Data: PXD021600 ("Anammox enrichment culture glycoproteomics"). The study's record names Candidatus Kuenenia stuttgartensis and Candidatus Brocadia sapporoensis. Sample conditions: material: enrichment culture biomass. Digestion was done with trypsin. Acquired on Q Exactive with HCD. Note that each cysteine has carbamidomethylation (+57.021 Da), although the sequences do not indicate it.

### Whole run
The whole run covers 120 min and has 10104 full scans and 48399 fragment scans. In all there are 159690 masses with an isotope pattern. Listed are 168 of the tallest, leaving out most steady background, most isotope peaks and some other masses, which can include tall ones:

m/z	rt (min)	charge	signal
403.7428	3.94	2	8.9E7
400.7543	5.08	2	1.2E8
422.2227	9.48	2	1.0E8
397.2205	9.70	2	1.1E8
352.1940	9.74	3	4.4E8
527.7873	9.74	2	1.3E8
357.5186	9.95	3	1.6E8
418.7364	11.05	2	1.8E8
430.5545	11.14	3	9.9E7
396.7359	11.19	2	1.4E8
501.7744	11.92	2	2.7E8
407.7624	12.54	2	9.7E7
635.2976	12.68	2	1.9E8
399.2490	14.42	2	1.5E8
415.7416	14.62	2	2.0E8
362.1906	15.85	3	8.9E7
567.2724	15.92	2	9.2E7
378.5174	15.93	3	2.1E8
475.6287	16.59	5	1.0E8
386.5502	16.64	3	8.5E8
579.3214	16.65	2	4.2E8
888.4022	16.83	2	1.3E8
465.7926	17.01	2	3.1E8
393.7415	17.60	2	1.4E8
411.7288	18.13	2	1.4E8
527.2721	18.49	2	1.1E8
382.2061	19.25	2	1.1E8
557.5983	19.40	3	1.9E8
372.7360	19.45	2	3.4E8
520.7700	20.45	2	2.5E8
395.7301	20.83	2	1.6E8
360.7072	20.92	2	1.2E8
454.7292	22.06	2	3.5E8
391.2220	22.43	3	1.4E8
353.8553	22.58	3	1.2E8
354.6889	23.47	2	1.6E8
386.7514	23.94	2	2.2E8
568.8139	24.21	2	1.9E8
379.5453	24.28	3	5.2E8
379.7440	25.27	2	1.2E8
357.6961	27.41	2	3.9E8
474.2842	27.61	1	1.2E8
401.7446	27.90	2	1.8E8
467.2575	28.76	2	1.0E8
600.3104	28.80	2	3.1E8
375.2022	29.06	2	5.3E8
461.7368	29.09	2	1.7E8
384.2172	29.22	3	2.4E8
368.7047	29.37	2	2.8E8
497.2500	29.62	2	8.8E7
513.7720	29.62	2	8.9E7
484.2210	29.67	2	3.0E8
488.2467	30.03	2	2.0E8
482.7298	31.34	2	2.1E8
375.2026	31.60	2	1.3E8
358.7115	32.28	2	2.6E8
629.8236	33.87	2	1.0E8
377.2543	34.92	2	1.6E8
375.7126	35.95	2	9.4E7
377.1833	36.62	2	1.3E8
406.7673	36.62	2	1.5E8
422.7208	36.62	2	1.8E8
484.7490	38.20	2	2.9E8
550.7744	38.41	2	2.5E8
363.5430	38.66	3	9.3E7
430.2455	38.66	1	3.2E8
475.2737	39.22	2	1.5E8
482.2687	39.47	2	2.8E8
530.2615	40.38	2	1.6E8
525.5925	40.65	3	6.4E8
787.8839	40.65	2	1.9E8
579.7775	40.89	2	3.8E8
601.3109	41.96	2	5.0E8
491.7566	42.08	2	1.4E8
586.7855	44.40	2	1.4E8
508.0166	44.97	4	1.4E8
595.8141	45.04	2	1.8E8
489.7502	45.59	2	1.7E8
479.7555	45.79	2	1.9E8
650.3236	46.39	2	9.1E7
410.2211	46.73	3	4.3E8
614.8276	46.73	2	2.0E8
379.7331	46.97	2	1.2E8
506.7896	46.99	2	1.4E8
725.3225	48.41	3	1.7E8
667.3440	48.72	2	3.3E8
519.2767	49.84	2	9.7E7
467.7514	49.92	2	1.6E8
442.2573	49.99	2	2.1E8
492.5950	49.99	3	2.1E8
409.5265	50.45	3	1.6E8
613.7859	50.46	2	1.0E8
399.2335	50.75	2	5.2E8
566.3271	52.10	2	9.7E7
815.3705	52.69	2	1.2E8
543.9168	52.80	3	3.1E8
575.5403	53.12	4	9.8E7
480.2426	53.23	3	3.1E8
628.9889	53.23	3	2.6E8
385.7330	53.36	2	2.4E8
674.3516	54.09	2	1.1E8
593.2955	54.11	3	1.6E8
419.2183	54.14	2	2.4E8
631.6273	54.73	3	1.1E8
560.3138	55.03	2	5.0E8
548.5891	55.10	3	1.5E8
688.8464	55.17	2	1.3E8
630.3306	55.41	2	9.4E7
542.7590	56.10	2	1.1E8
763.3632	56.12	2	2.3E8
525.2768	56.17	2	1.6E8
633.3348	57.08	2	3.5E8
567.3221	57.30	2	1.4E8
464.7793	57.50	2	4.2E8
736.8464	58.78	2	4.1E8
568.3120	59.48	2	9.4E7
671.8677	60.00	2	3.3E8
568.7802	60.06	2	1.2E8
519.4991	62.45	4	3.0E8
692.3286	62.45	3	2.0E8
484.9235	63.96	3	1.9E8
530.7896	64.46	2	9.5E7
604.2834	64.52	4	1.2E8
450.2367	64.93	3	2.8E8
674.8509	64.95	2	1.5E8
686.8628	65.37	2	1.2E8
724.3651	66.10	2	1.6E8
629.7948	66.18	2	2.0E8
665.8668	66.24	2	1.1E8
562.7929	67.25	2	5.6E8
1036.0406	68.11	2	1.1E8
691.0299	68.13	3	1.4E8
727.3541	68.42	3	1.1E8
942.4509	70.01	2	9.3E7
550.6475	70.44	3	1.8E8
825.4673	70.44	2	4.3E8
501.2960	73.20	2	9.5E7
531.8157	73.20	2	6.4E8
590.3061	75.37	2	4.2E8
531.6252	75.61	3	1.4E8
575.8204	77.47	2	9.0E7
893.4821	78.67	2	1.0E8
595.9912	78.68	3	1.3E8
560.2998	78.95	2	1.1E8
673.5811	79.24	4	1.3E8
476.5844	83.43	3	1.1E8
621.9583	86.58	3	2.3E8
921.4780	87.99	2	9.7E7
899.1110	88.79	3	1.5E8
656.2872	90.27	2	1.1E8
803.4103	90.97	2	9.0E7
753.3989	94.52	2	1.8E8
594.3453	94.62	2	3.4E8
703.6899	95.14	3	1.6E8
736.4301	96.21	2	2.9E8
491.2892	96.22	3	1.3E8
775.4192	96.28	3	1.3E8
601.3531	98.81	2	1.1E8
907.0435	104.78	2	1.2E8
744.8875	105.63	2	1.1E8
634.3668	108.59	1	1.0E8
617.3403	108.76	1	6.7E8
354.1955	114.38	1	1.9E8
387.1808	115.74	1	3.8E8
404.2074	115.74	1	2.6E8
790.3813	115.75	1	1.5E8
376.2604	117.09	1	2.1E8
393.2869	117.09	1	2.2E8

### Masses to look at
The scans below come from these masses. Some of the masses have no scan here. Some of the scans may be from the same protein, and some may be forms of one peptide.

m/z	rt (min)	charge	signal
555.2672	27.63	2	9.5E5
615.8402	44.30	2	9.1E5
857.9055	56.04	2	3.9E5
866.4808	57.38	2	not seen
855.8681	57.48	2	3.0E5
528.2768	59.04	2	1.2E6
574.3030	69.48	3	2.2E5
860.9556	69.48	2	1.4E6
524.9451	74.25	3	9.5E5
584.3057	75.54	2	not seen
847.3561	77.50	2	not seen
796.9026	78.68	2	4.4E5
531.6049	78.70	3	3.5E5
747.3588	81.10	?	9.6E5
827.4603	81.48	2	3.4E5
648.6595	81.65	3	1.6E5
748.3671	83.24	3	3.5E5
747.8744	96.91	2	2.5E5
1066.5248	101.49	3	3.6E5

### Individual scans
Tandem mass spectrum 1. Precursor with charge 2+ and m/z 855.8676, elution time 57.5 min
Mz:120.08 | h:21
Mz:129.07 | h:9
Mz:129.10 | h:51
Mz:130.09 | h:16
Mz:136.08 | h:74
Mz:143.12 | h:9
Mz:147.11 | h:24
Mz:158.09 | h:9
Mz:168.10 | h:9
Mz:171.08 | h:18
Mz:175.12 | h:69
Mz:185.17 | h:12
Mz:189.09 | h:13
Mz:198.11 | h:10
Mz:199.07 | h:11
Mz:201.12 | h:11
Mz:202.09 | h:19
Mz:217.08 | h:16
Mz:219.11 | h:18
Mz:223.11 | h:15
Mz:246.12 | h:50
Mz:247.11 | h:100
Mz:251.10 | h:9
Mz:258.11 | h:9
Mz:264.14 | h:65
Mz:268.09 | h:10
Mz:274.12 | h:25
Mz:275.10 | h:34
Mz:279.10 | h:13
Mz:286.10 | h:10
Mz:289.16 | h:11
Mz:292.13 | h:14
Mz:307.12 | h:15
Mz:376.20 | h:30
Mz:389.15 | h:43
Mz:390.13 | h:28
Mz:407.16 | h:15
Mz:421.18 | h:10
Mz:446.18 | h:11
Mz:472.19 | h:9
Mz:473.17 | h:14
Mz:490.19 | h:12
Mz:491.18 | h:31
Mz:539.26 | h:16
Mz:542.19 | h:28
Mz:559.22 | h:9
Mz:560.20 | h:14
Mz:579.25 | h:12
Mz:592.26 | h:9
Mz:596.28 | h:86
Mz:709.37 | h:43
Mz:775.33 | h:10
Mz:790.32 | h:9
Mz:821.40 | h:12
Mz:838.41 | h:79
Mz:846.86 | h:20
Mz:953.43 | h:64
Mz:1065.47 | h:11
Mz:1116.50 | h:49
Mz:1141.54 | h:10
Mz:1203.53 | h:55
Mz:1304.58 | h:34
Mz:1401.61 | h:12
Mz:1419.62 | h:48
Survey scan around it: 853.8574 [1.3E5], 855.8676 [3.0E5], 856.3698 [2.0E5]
Assignments:
mz,ion
175.12,y1 +R
289.16,y2 +N
376.20,y3 +S
539.26,y4 +Y
596.28,y5 +G
709.37,y6 +L
838.41,y7 +E
953.43,y8 +D
1116.50,y9 +Y
1203.53,y10 +S
1304.58,y11 +T
1419.62,y12 +D
292.13,b2 +QY
158.09,y1-NH3
579.25,y5-NH3
1401.61,y12-H2O
274.12,b2-H2O
275.10,b2-NH3
389.15,b3-H2O
390.13,b3-NH3
490.19,b4-H2O
491.18,b4-NH3
264.14,a2
846.86,parent-H2O^2
171.08,int(TS-H2O)
189.09,int(TS)
199.07,int(DT-H2O)
217.08,int(DT)
223.11,int(SY-CO)
251.10,int(SY)
279.10,int(YD)
136.08,imm. Y
Call: QYDTSYDELGYSNR, probability 99%
Protein: Uncharacterized protein (KsCSTR_45830, Q1PWG1, Kuenenia stuttgartiensis)

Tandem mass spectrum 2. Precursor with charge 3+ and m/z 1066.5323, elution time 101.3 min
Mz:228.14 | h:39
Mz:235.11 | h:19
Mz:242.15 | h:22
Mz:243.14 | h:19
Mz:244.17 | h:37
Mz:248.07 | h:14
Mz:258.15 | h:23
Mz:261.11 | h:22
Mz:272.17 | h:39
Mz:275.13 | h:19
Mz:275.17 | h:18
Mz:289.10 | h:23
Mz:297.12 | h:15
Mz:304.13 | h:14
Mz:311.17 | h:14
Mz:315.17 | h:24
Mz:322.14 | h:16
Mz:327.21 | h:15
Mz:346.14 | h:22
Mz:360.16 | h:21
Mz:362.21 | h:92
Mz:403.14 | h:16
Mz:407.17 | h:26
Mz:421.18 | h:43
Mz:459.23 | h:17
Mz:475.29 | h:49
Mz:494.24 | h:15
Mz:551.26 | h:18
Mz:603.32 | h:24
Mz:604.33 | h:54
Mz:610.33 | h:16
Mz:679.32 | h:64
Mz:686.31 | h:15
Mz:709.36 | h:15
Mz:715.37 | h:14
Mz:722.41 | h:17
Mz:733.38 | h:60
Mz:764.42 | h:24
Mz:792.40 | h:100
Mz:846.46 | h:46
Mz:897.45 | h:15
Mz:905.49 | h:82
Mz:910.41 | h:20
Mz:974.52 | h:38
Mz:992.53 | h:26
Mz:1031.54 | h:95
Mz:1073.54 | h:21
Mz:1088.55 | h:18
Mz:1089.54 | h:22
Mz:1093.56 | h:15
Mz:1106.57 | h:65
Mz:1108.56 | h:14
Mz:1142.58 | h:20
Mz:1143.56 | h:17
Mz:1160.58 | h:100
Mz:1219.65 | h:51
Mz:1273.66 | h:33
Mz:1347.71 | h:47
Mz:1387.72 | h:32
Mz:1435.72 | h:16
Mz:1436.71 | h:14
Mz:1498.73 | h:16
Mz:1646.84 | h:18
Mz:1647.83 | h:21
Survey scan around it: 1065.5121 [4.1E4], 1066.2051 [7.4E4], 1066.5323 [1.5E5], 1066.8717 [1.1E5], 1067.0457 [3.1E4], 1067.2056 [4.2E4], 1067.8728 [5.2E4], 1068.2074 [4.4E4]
Assignments:
mz,ion
275.17,y2 +QK
362.21,y3 +S
475.29,y4 +L
604.33,y5 +E
733.38,y6 +E
846.46,y7 +I
974.52,y8 +Q
1031.54,y9 +G
1160.58,y10 +E
1273.66,y11 +I
1387.72,y12 +N
242.15,b2 +IQ
494.24,b4 +DH
551.26,b5 +G
679.32,b6 +Q
792.40,b7 +I
905.49,b8 +L
992.53,b9 +S
1106.57,b10 +N
1219.65,b11 +L
610.33,b11^2
1347.71,b12 +Q
258.15,y2-NH3
715.37,y6-H2O
1142.58,y10-H2O
1143.56,y10-NH3
1088.55,b10-H2O
1089.54,b10-NH3
709.36,b13-NH3^2
228.14,int(NL)
243.14,int(IE)
248.07,int(SC)
289.10,int(CQ)
315.17,int(LSN)
403.14,int(CQN)
Call: IQDHGQILSNLQSSCQNIEGQIEELSQK selected as M+1, probability 98%
Protein: Uncharacterized protein (KsCSTR_45830, Q1PWG1, Kuenenia stuttgartiensis)

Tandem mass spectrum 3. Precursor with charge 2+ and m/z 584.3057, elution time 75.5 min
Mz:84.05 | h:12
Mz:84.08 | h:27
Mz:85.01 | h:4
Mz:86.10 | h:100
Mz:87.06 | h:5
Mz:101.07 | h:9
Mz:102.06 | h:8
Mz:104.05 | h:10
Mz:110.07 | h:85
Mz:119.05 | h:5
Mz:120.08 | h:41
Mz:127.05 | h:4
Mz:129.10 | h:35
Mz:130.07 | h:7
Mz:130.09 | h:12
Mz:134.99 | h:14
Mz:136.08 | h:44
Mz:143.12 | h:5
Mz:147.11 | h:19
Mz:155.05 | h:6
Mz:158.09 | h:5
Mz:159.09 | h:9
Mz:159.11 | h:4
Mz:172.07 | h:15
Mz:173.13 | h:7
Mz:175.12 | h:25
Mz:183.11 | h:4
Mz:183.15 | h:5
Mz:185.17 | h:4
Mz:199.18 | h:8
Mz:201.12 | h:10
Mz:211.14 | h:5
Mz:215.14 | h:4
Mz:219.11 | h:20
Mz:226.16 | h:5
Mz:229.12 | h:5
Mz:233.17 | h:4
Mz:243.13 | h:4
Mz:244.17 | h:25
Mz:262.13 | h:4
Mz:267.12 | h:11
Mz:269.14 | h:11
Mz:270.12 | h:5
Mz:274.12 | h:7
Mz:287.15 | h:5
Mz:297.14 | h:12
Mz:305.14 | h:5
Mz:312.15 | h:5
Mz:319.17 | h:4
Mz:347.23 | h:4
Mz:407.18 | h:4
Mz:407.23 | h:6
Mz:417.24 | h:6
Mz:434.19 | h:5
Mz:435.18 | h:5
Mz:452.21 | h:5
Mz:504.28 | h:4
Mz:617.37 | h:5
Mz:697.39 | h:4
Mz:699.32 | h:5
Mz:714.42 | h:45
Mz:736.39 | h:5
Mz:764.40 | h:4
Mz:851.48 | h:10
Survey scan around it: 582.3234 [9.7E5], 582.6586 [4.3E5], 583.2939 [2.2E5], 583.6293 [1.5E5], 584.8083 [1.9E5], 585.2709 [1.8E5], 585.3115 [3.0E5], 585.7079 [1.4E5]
Assignments:
mz,ion
147.11,y1 +K
244.17,y2 +P
407.23,y3 +Y
736.39,y6 +DTI
172.07,b2 +GN
129.10,y1-H2O
130.09,y1-NH3
226.16,y2-H2O
155.05,b2-NH3
84.08,imm. K-NH3
86.10,imm. L/I
87.06,imm. N
120.08,imm. F
136.08,imm. Y
Call: GNFLDTIYPK, probability 90%
Protein: Uncharacterized protein (KsCSTR_45830, Q1PWG1, Kuenenia stuttgartiensis)

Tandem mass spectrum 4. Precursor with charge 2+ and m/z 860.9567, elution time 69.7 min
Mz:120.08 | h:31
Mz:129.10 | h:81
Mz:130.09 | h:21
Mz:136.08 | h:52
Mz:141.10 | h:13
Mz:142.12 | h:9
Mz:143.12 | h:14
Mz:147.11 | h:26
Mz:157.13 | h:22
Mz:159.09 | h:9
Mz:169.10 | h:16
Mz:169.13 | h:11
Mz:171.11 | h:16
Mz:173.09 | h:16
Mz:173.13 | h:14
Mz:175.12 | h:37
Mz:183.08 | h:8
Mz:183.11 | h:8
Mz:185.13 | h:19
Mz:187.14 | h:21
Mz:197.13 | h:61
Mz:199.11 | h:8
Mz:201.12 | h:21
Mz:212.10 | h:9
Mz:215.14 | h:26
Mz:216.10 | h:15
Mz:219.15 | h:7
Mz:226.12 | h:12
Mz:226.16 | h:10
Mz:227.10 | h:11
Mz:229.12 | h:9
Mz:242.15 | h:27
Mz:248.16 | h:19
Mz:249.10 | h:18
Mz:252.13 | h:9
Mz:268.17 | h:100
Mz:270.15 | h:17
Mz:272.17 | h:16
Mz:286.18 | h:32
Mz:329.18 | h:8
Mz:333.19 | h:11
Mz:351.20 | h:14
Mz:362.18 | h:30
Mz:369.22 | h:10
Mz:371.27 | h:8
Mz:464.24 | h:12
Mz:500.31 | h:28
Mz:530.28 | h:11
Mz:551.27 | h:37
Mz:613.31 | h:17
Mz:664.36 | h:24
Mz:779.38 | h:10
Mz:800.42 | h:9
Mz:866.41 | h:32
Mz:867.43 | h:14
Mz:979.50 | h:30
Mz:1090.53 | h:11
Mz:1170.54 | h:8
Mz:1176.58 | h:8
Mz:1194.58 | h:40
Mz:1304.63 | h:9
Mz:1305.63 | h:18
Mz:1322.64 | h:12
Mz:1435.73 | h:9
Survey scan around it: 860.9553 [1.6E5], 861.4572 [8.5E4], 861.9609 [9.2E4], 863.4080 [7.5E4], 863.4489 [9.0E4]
Assignments:
mz,ion
147.11,y1 +K
248.16,y2 +T
464.24,y4 +SE
551.27,y5 +S
664.36,y6 +I
779.38,y7 +D
866.41,y8 +S
979.50,y9 +L
1194.58,y11 +SQ
1322.64,y12 +Q
1435.73,y13 +L
215.14,b2 +IT
286.18,b3 +A
129.10,y1-H2O
130.09,y1-NH3
1090.53,y10-NH3
1176.58,y11-H2O
1304.63,y12-H2O
1305.63,y12-NH3
197.13,b2-H2O
268.17,b3-H2O
187.14,a2
157.13,int(AL-CO)
173.09,int(TA)
173.13,int(LS-CO)
183.11,int(LS-H2O)
185.13,int(AL)
201.12,int(LS)
216.10,int(QS)
229.12,int(DI)
242.15,int(LQ)
329.18,int(LQS)
Call: ITALQSQLSDISSETK, probability 99%
Protein: Uncharacterized protein (KsCSTR_45830, Q1PWG1, Kuenenia stuttgartiensis)

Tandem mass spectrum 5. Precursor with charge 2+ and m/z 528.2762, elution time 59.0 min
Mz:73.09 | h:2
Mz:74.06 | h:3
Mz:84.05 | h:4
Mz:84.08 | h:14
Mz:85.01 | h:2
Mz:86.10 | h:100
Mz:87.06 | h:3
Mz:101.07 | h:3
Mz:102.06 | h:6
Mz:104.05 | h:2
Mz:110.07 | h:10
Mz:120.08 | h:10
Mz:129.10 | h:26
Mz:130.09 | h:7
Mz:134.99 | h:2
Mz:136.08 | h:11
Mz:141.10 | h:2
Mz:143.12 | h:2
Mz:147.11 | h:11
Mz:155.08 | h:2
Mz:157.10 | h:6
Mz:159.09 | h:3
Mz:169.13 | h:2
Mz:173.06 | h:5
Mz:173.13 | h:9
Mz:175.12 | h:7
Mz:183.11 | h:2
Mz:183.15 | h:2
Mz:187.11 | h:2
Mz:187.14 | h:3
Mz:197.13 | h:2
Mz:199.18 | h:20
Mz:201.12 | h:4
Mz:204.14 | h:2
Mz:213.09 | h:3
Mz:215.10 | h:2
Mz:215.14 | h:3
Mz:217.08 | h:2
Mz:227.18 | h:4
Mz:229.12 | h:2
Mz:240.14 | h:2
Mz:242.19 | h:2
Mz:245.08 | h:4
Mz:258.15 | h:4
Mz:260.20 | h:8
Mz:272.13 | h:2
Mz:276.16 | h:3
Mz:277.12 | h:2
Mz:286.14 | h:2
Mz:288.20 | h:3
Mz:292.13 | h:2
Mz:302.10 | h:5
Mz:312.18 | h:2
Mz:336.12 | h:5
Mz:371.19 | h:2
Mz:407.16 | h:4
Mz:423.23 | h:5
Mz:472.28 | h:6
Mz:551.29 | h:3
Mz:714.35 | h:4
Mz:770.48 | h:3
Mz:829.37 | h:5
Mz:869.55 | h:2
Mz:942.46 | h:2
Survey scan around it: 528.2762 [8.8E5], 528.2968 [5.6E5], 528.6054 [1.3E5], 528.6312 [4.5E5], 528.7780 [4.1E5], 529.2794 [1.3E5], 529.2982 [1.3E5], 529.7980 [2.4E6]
Assignments:
mz,ion
147.11,y1 +K
276.16,y2 +E
423.23,y3 +F
551.29,y5 +GA
714.35,y6 +Y
829.37,y7 +D
942.46,y8 +L
227.18,b2 +IL
129.10,y1-H2O
130.09,y1-NH3
258.15,y2-H2O
199.18,a2
201.12,int(LD-CO)
229.12,int(LD)
277.12,int(FE)
292.13,int(YGA)
336.12,int(DYG)
407.16,int(DYGA)
84.05,imm. E-H2O
84.08,imm. K-NH3
86.10,imm. L/I
102.06,imm. E
120.08,imm. F
136.08,imm. Y
Call: ILDYGAFEK, probability 99%
Protein: MEMO1 family protein KSMBR1_3018 (KSMBR1_3018, A0A2C9CL31, Kuenenia stuttgartiensis)
Likely co-fragmented peptide: VGDEVDVVGIKPDIK, charge 3, m/z 528.30; its peaks: b2 157.10, y2 260.20, b3 272.13, y4 472.28, y7 770.48, y8 869.55

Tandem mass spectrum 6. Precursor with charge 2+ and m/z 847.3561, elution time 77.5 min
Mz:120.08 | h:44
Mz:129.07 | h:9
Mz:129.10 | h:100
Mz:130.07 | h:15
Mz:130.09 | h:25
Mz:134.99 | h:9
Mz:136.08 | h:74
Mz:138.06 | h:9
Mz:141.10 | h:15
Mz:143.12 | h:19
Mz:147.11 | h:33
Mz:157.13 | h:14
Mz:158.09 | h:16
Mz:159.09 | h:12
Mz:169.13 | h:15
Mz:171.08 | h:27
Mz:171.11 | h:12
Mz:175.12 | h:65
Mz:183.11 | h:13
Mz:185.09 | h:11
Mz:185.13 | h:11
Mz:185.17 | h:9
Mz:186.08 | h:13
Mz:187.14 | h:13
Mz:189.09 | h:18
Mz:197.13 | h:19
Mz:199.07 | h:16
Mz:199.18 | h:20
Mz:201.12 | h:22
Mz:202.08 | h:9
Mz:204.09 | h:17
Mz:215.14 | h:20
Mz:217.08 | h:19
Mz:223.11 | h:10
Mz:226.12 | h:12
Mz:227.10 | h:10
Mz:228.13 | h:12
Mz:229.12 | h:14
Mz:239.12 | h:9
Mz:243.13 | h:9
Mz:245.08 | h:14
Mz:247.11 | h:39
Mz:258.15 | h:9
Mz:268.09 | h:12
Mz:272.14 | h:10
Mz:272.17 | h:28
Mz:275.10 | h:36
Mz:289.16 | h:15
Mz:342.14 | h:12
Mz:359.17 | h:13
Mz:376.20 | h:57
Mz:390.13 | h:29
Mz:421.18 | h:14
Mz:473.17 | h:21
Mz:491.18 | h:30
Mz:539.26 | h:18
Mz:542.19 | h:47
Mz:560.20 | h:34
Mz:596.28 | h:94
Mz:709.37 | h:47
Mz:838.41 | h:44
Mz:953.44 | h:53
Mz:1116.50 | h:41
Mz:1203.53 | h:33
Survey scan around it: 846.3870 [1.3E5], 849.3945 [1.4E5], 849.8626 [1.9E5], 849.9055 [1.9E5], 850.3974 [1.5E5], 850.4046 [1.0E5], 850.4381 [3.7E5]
Against scan 1, this peptide measures about 17.02 Da lighter. Recurring here: that scan's y3, y4, y5, y6, y7, y8, y9 and y10. Moved by the same mass: that scan's b2 to 275.10.
Assignments:
mz,ion
175.12,y1 +R
289.16,y2 +N
376.20,y3 +S
539.26,y4 +Y
596.28,y5 +G
709.37,y6 +L
838.41,y7 +E
953.44,y8 +D
1116.50,y9 +Y
1203.53,y10 +S
275.10,b2 +(pyro)-QY
390.13,b3 +D
491.18,b4 +T
158.09,y1-NH3
272.14,y2-NH3
359.17,y3-NH3
473.17,b4-H2O
560.20,b5-H2O
247.11,a2
143.12,int(LG-CO)
171.08,int(TS-H2O)
171.11,int(LG)
189.09,int(TS)
199.07,int(DT-H2O)
202.08,int(SN)
215.14,int(EL-CO)
217.08,int(DT)
243.13,int(EL)
245.08,int(DE)
136.08,imm. Y
Call: (pyro)-QYDTSYDELGYSNR, probability 99%
Protein: Uncharacterized protein (KsCSTR_45830, Q1PWG1, Kuenenia stuttgartiensis)

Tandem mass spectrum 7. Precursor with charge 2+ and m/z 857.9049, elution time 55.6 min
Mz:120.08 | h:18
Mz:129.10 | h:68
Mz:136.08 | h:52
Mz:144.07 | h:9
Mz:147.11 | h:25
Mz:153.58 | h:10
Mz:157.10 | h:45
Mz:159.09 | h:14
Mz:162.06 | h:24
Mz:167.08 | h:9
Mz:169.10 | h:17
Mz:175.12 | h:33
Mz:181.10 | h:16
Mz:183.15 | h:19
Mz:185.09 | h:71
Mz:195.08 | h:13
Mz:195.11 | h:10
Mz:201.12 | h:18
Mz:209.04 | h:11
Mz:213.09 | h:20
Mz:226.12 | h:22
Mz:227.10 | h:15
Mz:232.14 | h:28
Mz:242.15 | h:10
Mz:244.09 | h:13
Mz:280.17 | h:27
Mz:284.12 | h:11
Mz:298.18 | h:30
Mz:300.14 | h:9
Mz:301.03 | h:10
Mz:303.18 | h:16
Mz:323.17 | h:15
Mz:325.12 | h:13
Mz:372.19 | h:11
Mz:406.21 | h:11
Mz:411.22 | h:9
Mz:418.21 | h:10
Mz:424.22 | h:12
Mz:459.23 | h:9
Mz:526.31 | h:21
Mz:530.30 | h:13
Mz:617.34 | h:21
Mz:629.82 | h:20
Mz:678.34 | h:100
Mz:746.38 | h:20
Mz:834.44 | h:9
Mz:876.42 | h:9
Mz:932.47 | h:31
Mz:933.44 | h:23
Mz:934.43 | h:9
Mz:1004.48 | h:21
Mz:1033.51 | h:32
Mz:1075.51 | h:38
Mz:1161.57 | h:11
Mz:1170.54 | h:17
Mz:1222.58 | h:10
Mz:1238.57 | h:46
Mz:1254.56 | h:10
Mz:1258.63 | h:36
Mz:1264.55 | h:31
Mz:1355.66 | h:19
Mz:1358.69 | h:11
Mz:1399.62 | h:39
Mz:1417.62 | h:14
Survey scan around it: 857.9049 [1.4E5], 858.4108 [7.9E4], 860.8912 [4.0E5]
Assignments:
mz,ion
175.12,y1 +R
232.14,y2 +G
303.18,y3 +A
530.30,y5 +QV
617.34,y6 +S
746.38,y7 +E
932.47,y8 +W
1033.51,y9 +T
1161.57,y10 +Q
1258.63,y11 +P
629.82,y11^2
678.34,y12^2 +P
213.09,b2-H2O
323.17,int(PPQ)
424.22,int(PPQT)
159.09,imm. W
Call: ETEPPQTWESQVAGR, probability 99%
Protein: MEMO1 family protein KSMBR1_3018 (KSMBR1_3018, A0A2C9CL31, Kuenenia stuttgartiensis)

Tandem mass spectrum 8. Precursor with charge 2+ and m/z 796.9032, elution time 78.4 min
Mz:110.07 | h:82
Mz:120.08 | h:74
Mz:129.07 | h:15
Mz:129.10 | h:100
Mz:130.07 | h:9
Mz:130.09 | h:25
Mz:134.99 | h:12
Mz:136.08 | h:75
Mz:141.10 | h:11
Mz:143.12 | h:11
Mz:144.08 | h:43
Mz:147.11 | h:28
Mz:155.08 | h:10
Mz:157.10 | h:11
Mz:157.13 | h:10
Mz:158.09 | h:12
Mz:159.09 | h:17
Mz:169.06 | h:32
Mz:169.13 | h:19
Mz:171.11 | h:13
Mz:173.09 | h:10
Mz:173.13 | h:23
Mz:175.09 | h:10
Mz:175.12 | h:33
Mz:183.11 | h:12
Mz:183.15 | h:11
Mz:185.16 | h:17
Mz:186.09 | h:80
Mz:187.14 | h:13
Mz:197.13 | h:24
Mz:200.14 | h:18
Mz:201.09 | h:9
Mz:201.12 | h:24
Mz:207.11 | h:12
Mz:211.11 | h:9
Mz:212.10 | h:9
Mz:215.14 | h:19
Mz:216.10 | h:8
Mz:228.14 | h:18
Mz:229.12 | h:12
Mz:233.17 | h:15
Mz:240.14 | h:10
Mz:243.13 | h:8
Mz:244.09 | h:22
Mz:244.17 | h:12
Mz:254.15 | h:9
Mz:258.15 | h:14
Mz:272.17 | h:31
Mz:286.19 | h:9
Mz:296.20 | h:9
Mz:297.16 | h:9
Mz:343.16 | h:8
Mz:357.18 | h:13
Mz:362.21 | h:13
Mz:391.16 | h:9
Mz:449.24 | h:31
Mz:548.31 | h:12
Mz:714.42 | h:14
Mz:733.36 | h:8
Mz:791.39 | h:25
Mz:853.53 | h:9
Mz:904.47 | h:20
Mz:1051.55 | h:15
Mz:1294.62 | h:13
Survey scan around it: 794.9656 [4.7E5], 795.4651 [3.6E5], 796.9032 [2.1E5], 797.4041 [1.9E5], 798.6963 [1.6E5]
Assignments:
mz,ion
147.11,y1 +K
362.21,y3 +SQ
449.24,y4 +S
548.31,y5 +V
791.39,y7 +NE
904.47,y8 +L
1051.55,y9 +F
1294.62,y11 +NE
186.09,b2 +GQ
129.10,y1-H2O
130.09,y1-NH3
258.15,y2-NH3
169.06,b2-NH3
158.09,a2
343.16,int(NEV)
357.18,int(INE)
391.16,int(NEF)
120.08,imm. F
Call: GQINEFLNEVSSQK, probability 99%
Protein: MEMO1 family protein KSMBR1_3018 (KSMBR1_3018, A0A2C9CL31, Kuenenia stuttgartiensis)

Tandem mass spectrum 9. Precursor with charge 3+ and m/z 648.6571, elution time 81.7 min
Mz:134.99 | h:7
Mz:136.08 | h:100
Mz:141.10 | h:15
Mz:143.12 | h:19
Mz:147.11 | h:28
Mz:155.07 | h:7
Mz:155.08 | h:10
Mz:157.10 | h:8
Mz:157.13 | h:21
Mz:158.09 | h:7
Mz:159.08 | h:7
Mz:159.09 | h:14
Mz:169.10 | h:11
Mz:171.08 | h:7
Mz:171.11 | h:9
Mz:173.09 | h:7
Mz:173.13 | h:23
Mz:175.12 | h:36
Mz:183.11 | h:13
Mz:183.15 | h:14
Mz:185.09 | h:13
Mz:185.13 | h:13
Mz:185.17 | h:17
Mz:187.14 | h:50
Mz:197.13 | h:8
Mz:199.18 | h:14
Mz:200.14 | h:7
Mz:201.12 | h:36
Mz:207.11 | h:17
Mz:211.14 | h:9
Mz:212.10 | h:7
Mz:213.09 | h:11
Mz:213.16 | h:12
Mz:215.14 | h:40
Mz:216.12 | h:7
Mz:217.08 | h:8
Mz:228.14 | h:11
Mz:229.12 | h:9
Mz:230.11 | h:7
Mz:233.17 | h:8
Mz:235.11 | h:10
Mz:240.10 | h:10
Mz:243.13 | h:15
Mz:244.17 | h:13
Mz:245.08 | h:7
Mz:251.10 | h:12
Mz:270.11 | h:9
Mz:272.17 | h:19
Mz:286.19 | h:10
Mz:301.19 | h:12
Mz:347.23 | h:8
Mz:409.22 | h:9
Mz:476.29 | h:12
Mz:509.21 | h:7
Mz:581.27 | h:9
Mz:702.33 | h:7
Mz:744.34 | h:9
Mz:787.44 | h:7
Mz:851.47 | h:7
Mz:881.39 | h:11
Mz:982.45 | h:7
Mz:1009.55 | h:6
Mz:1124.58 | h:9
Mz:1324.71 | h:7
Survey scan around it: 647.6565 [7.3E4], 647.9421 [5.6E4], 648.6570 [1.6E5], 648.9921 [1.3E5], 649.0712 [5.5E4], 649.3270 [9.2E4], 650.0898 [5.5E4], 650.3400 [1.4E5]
Assignments:
mz,ion
175.12,y1 +R
409.22,y3 +AY
581.27,y5 +GD
744.34,y6 +Y
881.39,y7 +H
982.45,y8 +T
215.14,b2 +TL
158.09,y1-NH3
197.13,b2-H2O
187.14,a2
136.08,imm. Y
Call: TLLVVSSDFTHYGDAYR, probability 90%
Protein: MEMO1 family protein KSMBR1_3018 (KSMBR1_3018, A0A2C9CL31, Kuenenia stuttgartiensis)

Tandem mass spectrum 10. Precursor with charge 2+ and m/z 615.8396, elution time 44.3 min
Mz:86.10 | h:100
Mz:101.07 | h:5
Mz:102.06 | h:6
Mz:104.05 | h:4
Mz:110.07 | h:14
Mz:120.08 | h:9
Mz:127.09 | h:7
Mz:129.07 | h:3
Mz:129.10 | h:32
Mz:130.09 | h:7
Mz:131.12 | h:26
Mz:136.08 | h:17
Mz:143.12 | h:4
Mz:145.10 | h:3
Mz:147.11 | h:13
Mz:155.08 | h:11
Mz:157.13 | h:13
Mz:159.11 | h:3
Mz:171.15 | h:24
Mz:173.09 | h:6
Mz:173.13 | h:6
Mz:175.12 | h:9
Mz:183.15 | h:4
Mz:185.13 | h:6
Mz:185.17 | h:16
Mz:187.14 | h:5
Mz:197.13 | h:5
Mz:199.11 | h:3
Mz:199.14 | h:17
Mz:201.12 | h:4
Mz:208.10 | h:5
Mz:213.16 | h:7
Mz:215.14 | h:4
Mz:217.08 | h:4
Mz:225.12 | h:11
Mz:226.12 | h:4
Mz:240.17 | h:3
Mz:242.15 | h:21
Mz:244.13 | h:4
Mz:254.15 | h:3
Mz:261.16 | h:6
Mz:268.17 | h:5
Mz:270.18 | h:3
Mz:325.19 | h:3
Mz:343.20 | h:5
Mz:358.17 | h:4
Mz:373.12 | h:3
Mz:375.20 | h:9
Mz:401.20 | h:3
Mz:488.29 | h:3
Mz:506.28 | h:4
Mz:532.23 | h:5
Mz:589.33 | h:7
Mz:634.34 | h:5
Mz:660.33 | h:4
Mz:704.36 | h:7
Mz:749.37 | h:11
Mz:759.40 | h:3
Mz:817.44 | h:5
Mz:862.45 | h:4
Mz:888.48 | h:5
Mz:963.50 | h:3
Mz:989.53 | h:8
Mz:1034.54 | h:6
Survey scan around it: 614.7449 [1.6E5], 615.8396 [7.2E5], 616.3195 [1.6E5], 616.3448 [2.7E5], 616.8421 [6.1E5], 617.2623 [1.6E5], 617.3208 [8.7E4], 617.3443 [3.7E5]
Assignments:
mz,ion
147.11,y1 +K
261.16,y2 +N
375.20,y3 +N
488.29,y4 +L
589.33,y5 +T
704.36,y6 +D
817.44,y7 +L
888.48,y8 +A
989.53,y9 +T
242.15,b2 +LQ
343.20,b3 +T
129.10,y1-H2O
130.09,y1-NH3
244.13,y2-NH3
358.17,y3-NH3
225.12,b2-NH3
325.19,b3-H2O
401.20,int(TALD)
86.10,imm. L/I
101.07,imm. Q
Call: LQTALDTLNNK, probability 99%
Protein: Uncharacterized protein (KsCSTR_45830, Q1PWG1, Kuenenia stuttgartiensis)

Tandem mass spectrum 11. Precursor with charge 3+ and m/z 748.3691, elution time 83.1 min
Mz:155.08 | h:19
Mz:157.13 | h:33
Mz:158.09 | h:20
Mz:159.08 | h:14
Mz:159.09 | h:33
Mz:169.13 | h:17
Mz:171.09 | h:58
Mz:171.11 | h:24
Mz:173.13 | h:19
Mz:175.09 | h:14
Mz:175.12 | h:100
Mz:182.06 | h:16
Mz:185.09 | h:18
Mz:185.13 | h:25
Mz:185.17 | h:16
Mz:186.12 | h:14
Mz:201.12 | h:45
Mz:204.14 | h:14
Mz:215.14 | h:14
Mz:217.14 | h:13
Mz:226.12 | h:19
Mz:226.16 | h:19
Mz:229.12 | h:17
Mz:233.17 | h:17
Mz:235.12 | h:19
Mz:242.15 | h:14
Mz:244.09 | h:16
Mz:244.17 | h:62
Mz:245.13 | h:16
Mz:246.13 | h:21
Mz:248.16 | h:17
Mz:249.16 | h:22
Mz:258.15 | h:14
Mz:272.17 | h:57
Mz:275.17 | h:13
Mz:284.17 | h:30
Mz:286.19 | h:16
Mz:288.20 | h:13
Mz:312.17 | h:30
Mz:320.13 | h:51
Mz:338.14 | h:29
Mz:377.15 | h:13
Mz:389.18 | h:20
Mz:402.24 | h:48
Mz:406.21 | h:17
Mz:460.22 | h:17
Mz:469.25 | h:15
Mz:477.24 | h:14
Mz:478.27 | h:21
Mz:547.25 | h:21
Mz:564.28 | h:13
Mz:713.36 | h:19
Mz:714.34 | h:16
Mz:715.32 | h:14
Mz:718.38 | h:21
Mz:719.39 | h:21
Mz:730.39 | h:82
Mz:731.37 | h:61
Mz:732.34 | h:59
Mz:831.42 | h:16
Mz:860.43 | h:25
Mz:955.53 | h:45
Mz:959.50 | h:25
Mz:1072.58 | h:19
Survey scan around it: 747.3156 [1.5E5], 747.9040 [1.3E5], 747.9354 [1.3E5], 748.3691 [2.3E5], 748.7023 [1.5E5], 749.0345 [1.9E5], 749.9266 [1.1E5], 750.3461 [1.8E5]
Assignments:
mz,ion
275.17,y2 +QK
406.21,y3 +M
732.34,y6 +PND
860.43,y7 +K
959.50,y8 +V
1072.58,y9 +I
831.42,y15^2
338.14,b3 +SSY
258.15,y2-NH3
320.13,b3-H2O
Call: SSYLMGGVDNFIVKPNDMQK, probability 90%
Protein: Regulator of RpoS (rssB, A0A2C9CJC3, Kuenenia stuttgartiensis)

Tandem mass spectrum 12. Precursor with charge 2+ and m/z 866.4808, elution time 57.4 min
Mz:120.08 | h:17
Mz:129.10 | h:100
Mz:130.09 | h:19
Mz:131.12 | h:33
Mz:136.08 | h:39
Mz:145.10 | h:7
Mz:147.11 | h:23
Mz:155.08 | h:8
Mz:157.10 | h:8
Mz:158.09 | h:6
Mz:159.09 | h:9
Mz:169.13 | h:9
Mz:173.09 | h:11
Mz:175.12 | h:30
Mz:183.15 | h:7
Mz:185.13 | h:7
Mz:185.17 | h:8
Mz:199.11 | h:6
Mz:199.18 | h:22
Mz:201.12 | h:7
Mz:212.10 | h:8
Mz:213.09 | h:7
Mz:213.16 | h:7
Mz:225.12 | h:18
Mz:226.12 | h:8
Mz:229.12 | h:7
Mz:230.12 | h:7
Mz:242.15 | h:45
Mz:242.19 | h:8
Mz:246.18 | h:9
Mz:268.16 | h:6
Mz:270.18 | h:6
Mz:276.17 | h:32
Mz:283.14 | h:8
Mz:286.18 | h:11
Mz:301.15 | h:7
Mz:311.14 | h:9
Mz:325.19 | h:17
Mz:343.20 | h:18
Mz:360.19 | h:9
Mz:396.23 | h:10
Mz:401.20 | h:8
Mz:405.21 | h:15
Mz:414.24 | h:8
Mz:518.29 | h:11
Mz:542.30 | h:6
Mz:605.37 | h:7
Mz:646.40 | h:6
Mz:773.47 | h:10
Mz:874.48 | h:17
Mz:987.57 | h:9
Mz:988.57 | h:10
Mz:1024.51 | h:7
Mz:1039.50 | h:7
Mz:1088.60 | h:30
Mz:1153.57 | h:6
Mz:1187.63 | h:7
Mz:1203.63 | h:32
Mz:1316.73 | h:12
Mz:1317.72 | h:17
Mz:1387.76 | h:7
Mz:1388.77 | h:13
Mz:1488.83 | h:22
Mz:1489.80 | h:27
Assignments:
mz,ion
175.12,y1 +R
276.17,y2 +T
405.21,y3 +E
518.29,y4 +I
646.40,y5 +K
874.48,y7 +NN
987.57,y8 +L
1088.60,y9 +T
1203.63,y10 +D
1316.73,y11 +L
1387.76,y12 +A
1488.83,y13 +T
242.15,b2 +LQ
343.20,b3 +T
414.24,b4 +A
158.09,y1-NH3
225.12,b2-NH3
325.19,b3-H2O
396.23,b4-H2O
268.16,int(TAL-H2O)
283.14,int(QTA-H2O)
286.18,int(TAL)
301.15,int(QTA)
401.20,int(TALD)
988.57,y8 iso1
1317.72,y11 iso1
1388.77,y12 iso1
Call: LQTALDTLNNKIETR selected as M+2, probability 99%
Protein: Uncharacterized protein (KsCSTR_45830, Q1PWG1, Kuenenia stuttgartiensis)

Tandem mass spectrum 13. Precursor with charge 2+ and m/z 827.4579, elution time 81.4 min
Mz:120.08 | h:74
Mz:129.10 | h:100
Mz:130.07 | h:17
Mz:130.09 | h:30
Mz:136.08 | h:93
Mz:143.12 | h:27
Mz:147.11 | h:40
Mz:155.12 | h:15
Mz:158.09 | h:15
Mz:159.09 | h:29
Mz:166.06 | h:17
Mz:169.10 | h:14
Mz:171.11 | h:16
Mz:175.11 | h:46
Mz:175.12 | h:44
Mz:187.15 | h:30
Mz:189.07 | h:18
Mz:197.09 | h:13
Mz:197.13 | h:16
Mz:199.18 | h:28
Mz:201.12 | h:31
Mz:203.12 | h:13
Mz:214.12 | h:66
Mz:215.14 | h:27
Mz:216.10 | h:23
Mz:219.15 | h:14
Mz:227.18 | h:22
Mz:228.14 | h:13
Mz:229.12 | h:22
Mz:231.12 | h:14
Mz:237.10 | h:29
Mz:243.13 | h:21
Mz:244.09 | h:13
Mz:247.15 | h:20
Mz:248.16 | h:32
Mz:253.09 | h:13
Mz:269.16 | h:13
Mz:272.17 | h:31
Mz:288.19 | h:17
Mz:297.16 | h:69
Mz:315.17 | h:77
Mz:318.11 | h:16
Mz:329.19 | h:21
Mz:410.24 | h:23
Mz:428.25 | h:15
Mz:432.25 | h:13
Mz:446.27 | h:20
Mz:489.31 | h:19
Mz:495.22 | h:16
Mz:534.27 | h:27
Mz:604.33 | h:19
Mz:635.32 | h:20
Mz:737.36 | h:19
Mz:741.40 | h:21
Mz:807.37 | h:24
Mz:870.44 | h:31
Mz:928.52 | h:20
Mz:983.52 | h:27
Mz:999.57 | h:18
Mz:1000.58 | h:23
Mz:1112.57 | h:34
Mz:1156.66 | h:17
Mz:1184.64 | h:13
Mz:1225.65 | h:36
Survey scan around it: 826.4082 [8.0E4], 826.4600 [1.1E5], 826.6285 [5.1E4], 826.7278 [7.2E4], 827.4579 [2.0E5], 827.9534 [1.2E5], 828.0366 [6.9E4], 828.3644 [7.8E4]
Assignments:
mz,ion
147.11,y1 +K
248.16,y2 +T
489.31,y4 +LQ
604.33,y5 +D
741.40,y6 +H
870.44,y7 +E
983.52,y8 +I
1112.57,y9 +E
1225.65,y10 +L
214.12,b2 +VN
315.17,b3 +T
428.25,b4 +L
129.10,y1-H2O
130.09,y1-NH3
197.09,b2-NH3
297.16,b3-H2O
410.24,b4-H2O
329.19,int(NTL)
495.22,int(IEHD)
Call: VNTLLEIEHDLQTK selected as M+1, probability 90%
Protein: Uncharacterized protein (KsCSTR_45830, Q1PWG1, Kuenenia stuttgartiensis)

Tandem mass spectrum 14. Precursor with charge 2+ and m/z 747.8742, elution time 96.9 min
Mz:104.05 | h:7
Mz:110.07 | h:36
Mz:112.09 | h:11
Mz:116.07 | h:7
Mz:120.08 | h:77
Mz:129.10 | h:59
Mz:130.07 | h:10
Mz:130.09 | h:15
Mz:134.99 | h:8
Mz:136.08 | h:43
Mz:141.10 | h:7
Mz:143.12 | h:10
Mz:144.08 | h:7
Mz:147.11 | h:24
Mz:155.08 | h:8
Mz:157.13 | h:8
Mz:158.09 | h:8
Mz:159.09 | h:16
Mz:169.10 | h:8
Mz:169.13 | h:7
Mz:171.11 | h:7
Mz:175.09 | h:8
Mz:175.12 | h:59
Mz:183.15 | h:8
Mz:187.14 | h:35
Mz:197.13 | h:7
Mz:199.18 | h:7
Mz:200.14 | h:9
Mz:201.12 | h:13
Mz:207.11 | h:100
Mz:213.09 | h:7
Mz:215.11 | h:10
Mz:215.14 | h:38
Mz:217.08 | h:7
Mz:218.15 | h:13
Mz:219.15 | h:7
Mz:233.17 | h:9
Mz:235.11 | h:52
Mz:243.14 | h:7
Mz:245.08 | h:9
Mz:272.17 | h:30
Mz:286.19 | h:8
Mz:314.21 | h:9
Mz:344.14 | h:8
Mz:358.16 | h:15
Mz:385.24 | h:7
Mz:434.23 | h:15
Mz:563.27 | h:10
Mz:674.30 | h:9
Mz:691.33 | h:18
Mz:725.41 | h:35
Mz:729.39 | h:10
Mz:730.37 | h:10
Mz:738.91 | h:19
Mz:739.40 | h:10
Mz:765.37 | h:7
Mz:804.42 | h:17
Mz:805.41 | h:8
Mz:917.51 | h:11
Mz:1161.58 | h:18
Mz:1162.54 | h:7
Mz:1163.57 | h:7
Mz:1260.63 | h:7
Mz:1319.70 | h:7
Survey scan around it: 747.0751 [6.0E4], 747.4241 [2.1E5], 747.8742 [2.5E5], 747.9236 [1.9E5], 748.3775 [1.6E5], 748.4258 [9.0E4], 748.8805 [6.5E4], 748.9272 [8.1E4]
Assignments:
mz,ion
147.11,y1 +K
218.15,y2 +A
434.23,y4 +SE
563.27,y5 +E
1161.58,y10
1260.63,y11 +V
235.11,b2 +SF
691.33,b6
804.42,b7 +I
129.10,y1-H2O
130.09,y1-NH3
200.14,y2-H2O
201.12,y2-NH3
674.30,y6-NH3
207.11,a2
344.14,int(VDE)
358.16,int(DEL)
120.08,imm. F
Call: SFVDELIQESEAK, probability 99%
Protein: Regulator of RpoS (rssB, A0A2C9CJC3, Kuenenia stuttgartiensis)

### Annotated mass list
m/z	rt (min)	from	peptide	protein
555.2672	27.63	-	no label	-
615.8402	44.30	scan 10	LQTALDTLNNK	Uncharacterized protein (Q1PWG1)
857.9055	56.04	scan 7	ETEPPQTWESQVAGR	MEMO1 family protein KSMBR1_3018 (A0A2C9CL31)
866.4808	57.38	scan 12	LQTALDTLNNKIETR selected as M+2	Uncharacterized protein (Q1PWG1)
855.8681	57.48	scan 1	QYDTSYDELGYSNR	Uncharacterized protein (Q1PWG1)
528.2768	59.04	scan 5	ILDYGAFEK	MEMO1 family protein KSMBR1_3018 (A0A2C9CL31)
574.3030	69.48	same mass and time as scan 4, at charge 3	ITALQSQLSDISSETK	Uncharacterized protein (Q1PWG1)
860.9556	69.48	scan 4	ITALQSQLSDISSETK	Uncharacterized protein (Q1PWG1)
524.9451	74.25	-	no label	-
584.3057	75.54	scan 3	GNFLDTIYPK	Uncharacterized protein (Q1PWG1)
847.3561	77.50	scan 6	(pyro)-QYDTSYDELGYSNR	Uncharacterized protein (Q1PWG1)
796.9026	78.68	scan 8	GQINEFLNEVSSQK	MEMO1 family protein KSMBR1_3018 (A0A2C9CL31)
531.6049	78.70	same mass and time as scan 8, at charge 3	GQINEFLNEVSSQK	MEMO1 family protein KSMBR1_3018 (A0A2C9CL31)
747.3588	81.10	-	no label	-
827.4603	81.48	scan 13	VNTLLEIEHDLQTK selected as M+1	Uncharacterized protein (Q1PWG1)
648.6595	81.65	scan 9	TLLVVSSDFTHYGDAYR	MEMO1 family protein KSMBR1_3018 (A0A2C9CL31)
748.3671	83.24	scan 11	SSYLMGGVDNFIVKPNDMQK	rssB
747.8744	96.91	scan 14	SFVDELIQESEAK	rssB
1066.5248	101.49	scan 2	IQDHGQILSNLQSSCQNIEGQIEELSQK selected as M+1	Uncharacterized protein (Q1PWG1)

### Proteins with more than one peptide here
- Scans 1, 2, 3, 4, 6, 10, 12 and 13: 7 peptides of Uncharacterized protein (KsCSTR_45830, Q1PWG1, Kuenenia stuttgartiensis). These scans cover residues 46-73, 84-108 and 120-163 of its 184 residues.
- Scans 5, 7, 8 and 9: 4 peptides of MEMO1 family protein KSMBR1_3018 (KSMBR1_3018, A0A2C9CL31, Kuenenia stuttgartiensis). These scans cover residues 25-39, 50-63, 218-234 and 248-256 of its 532 residues.
- Scans 11 and 14: 2 peptides of Regulator of RpoS (rssB, A0A2C9CJC3, Kuenenia stuttgartiensis). These scans cover residues 23-35 and 414-433 of its 449 residues.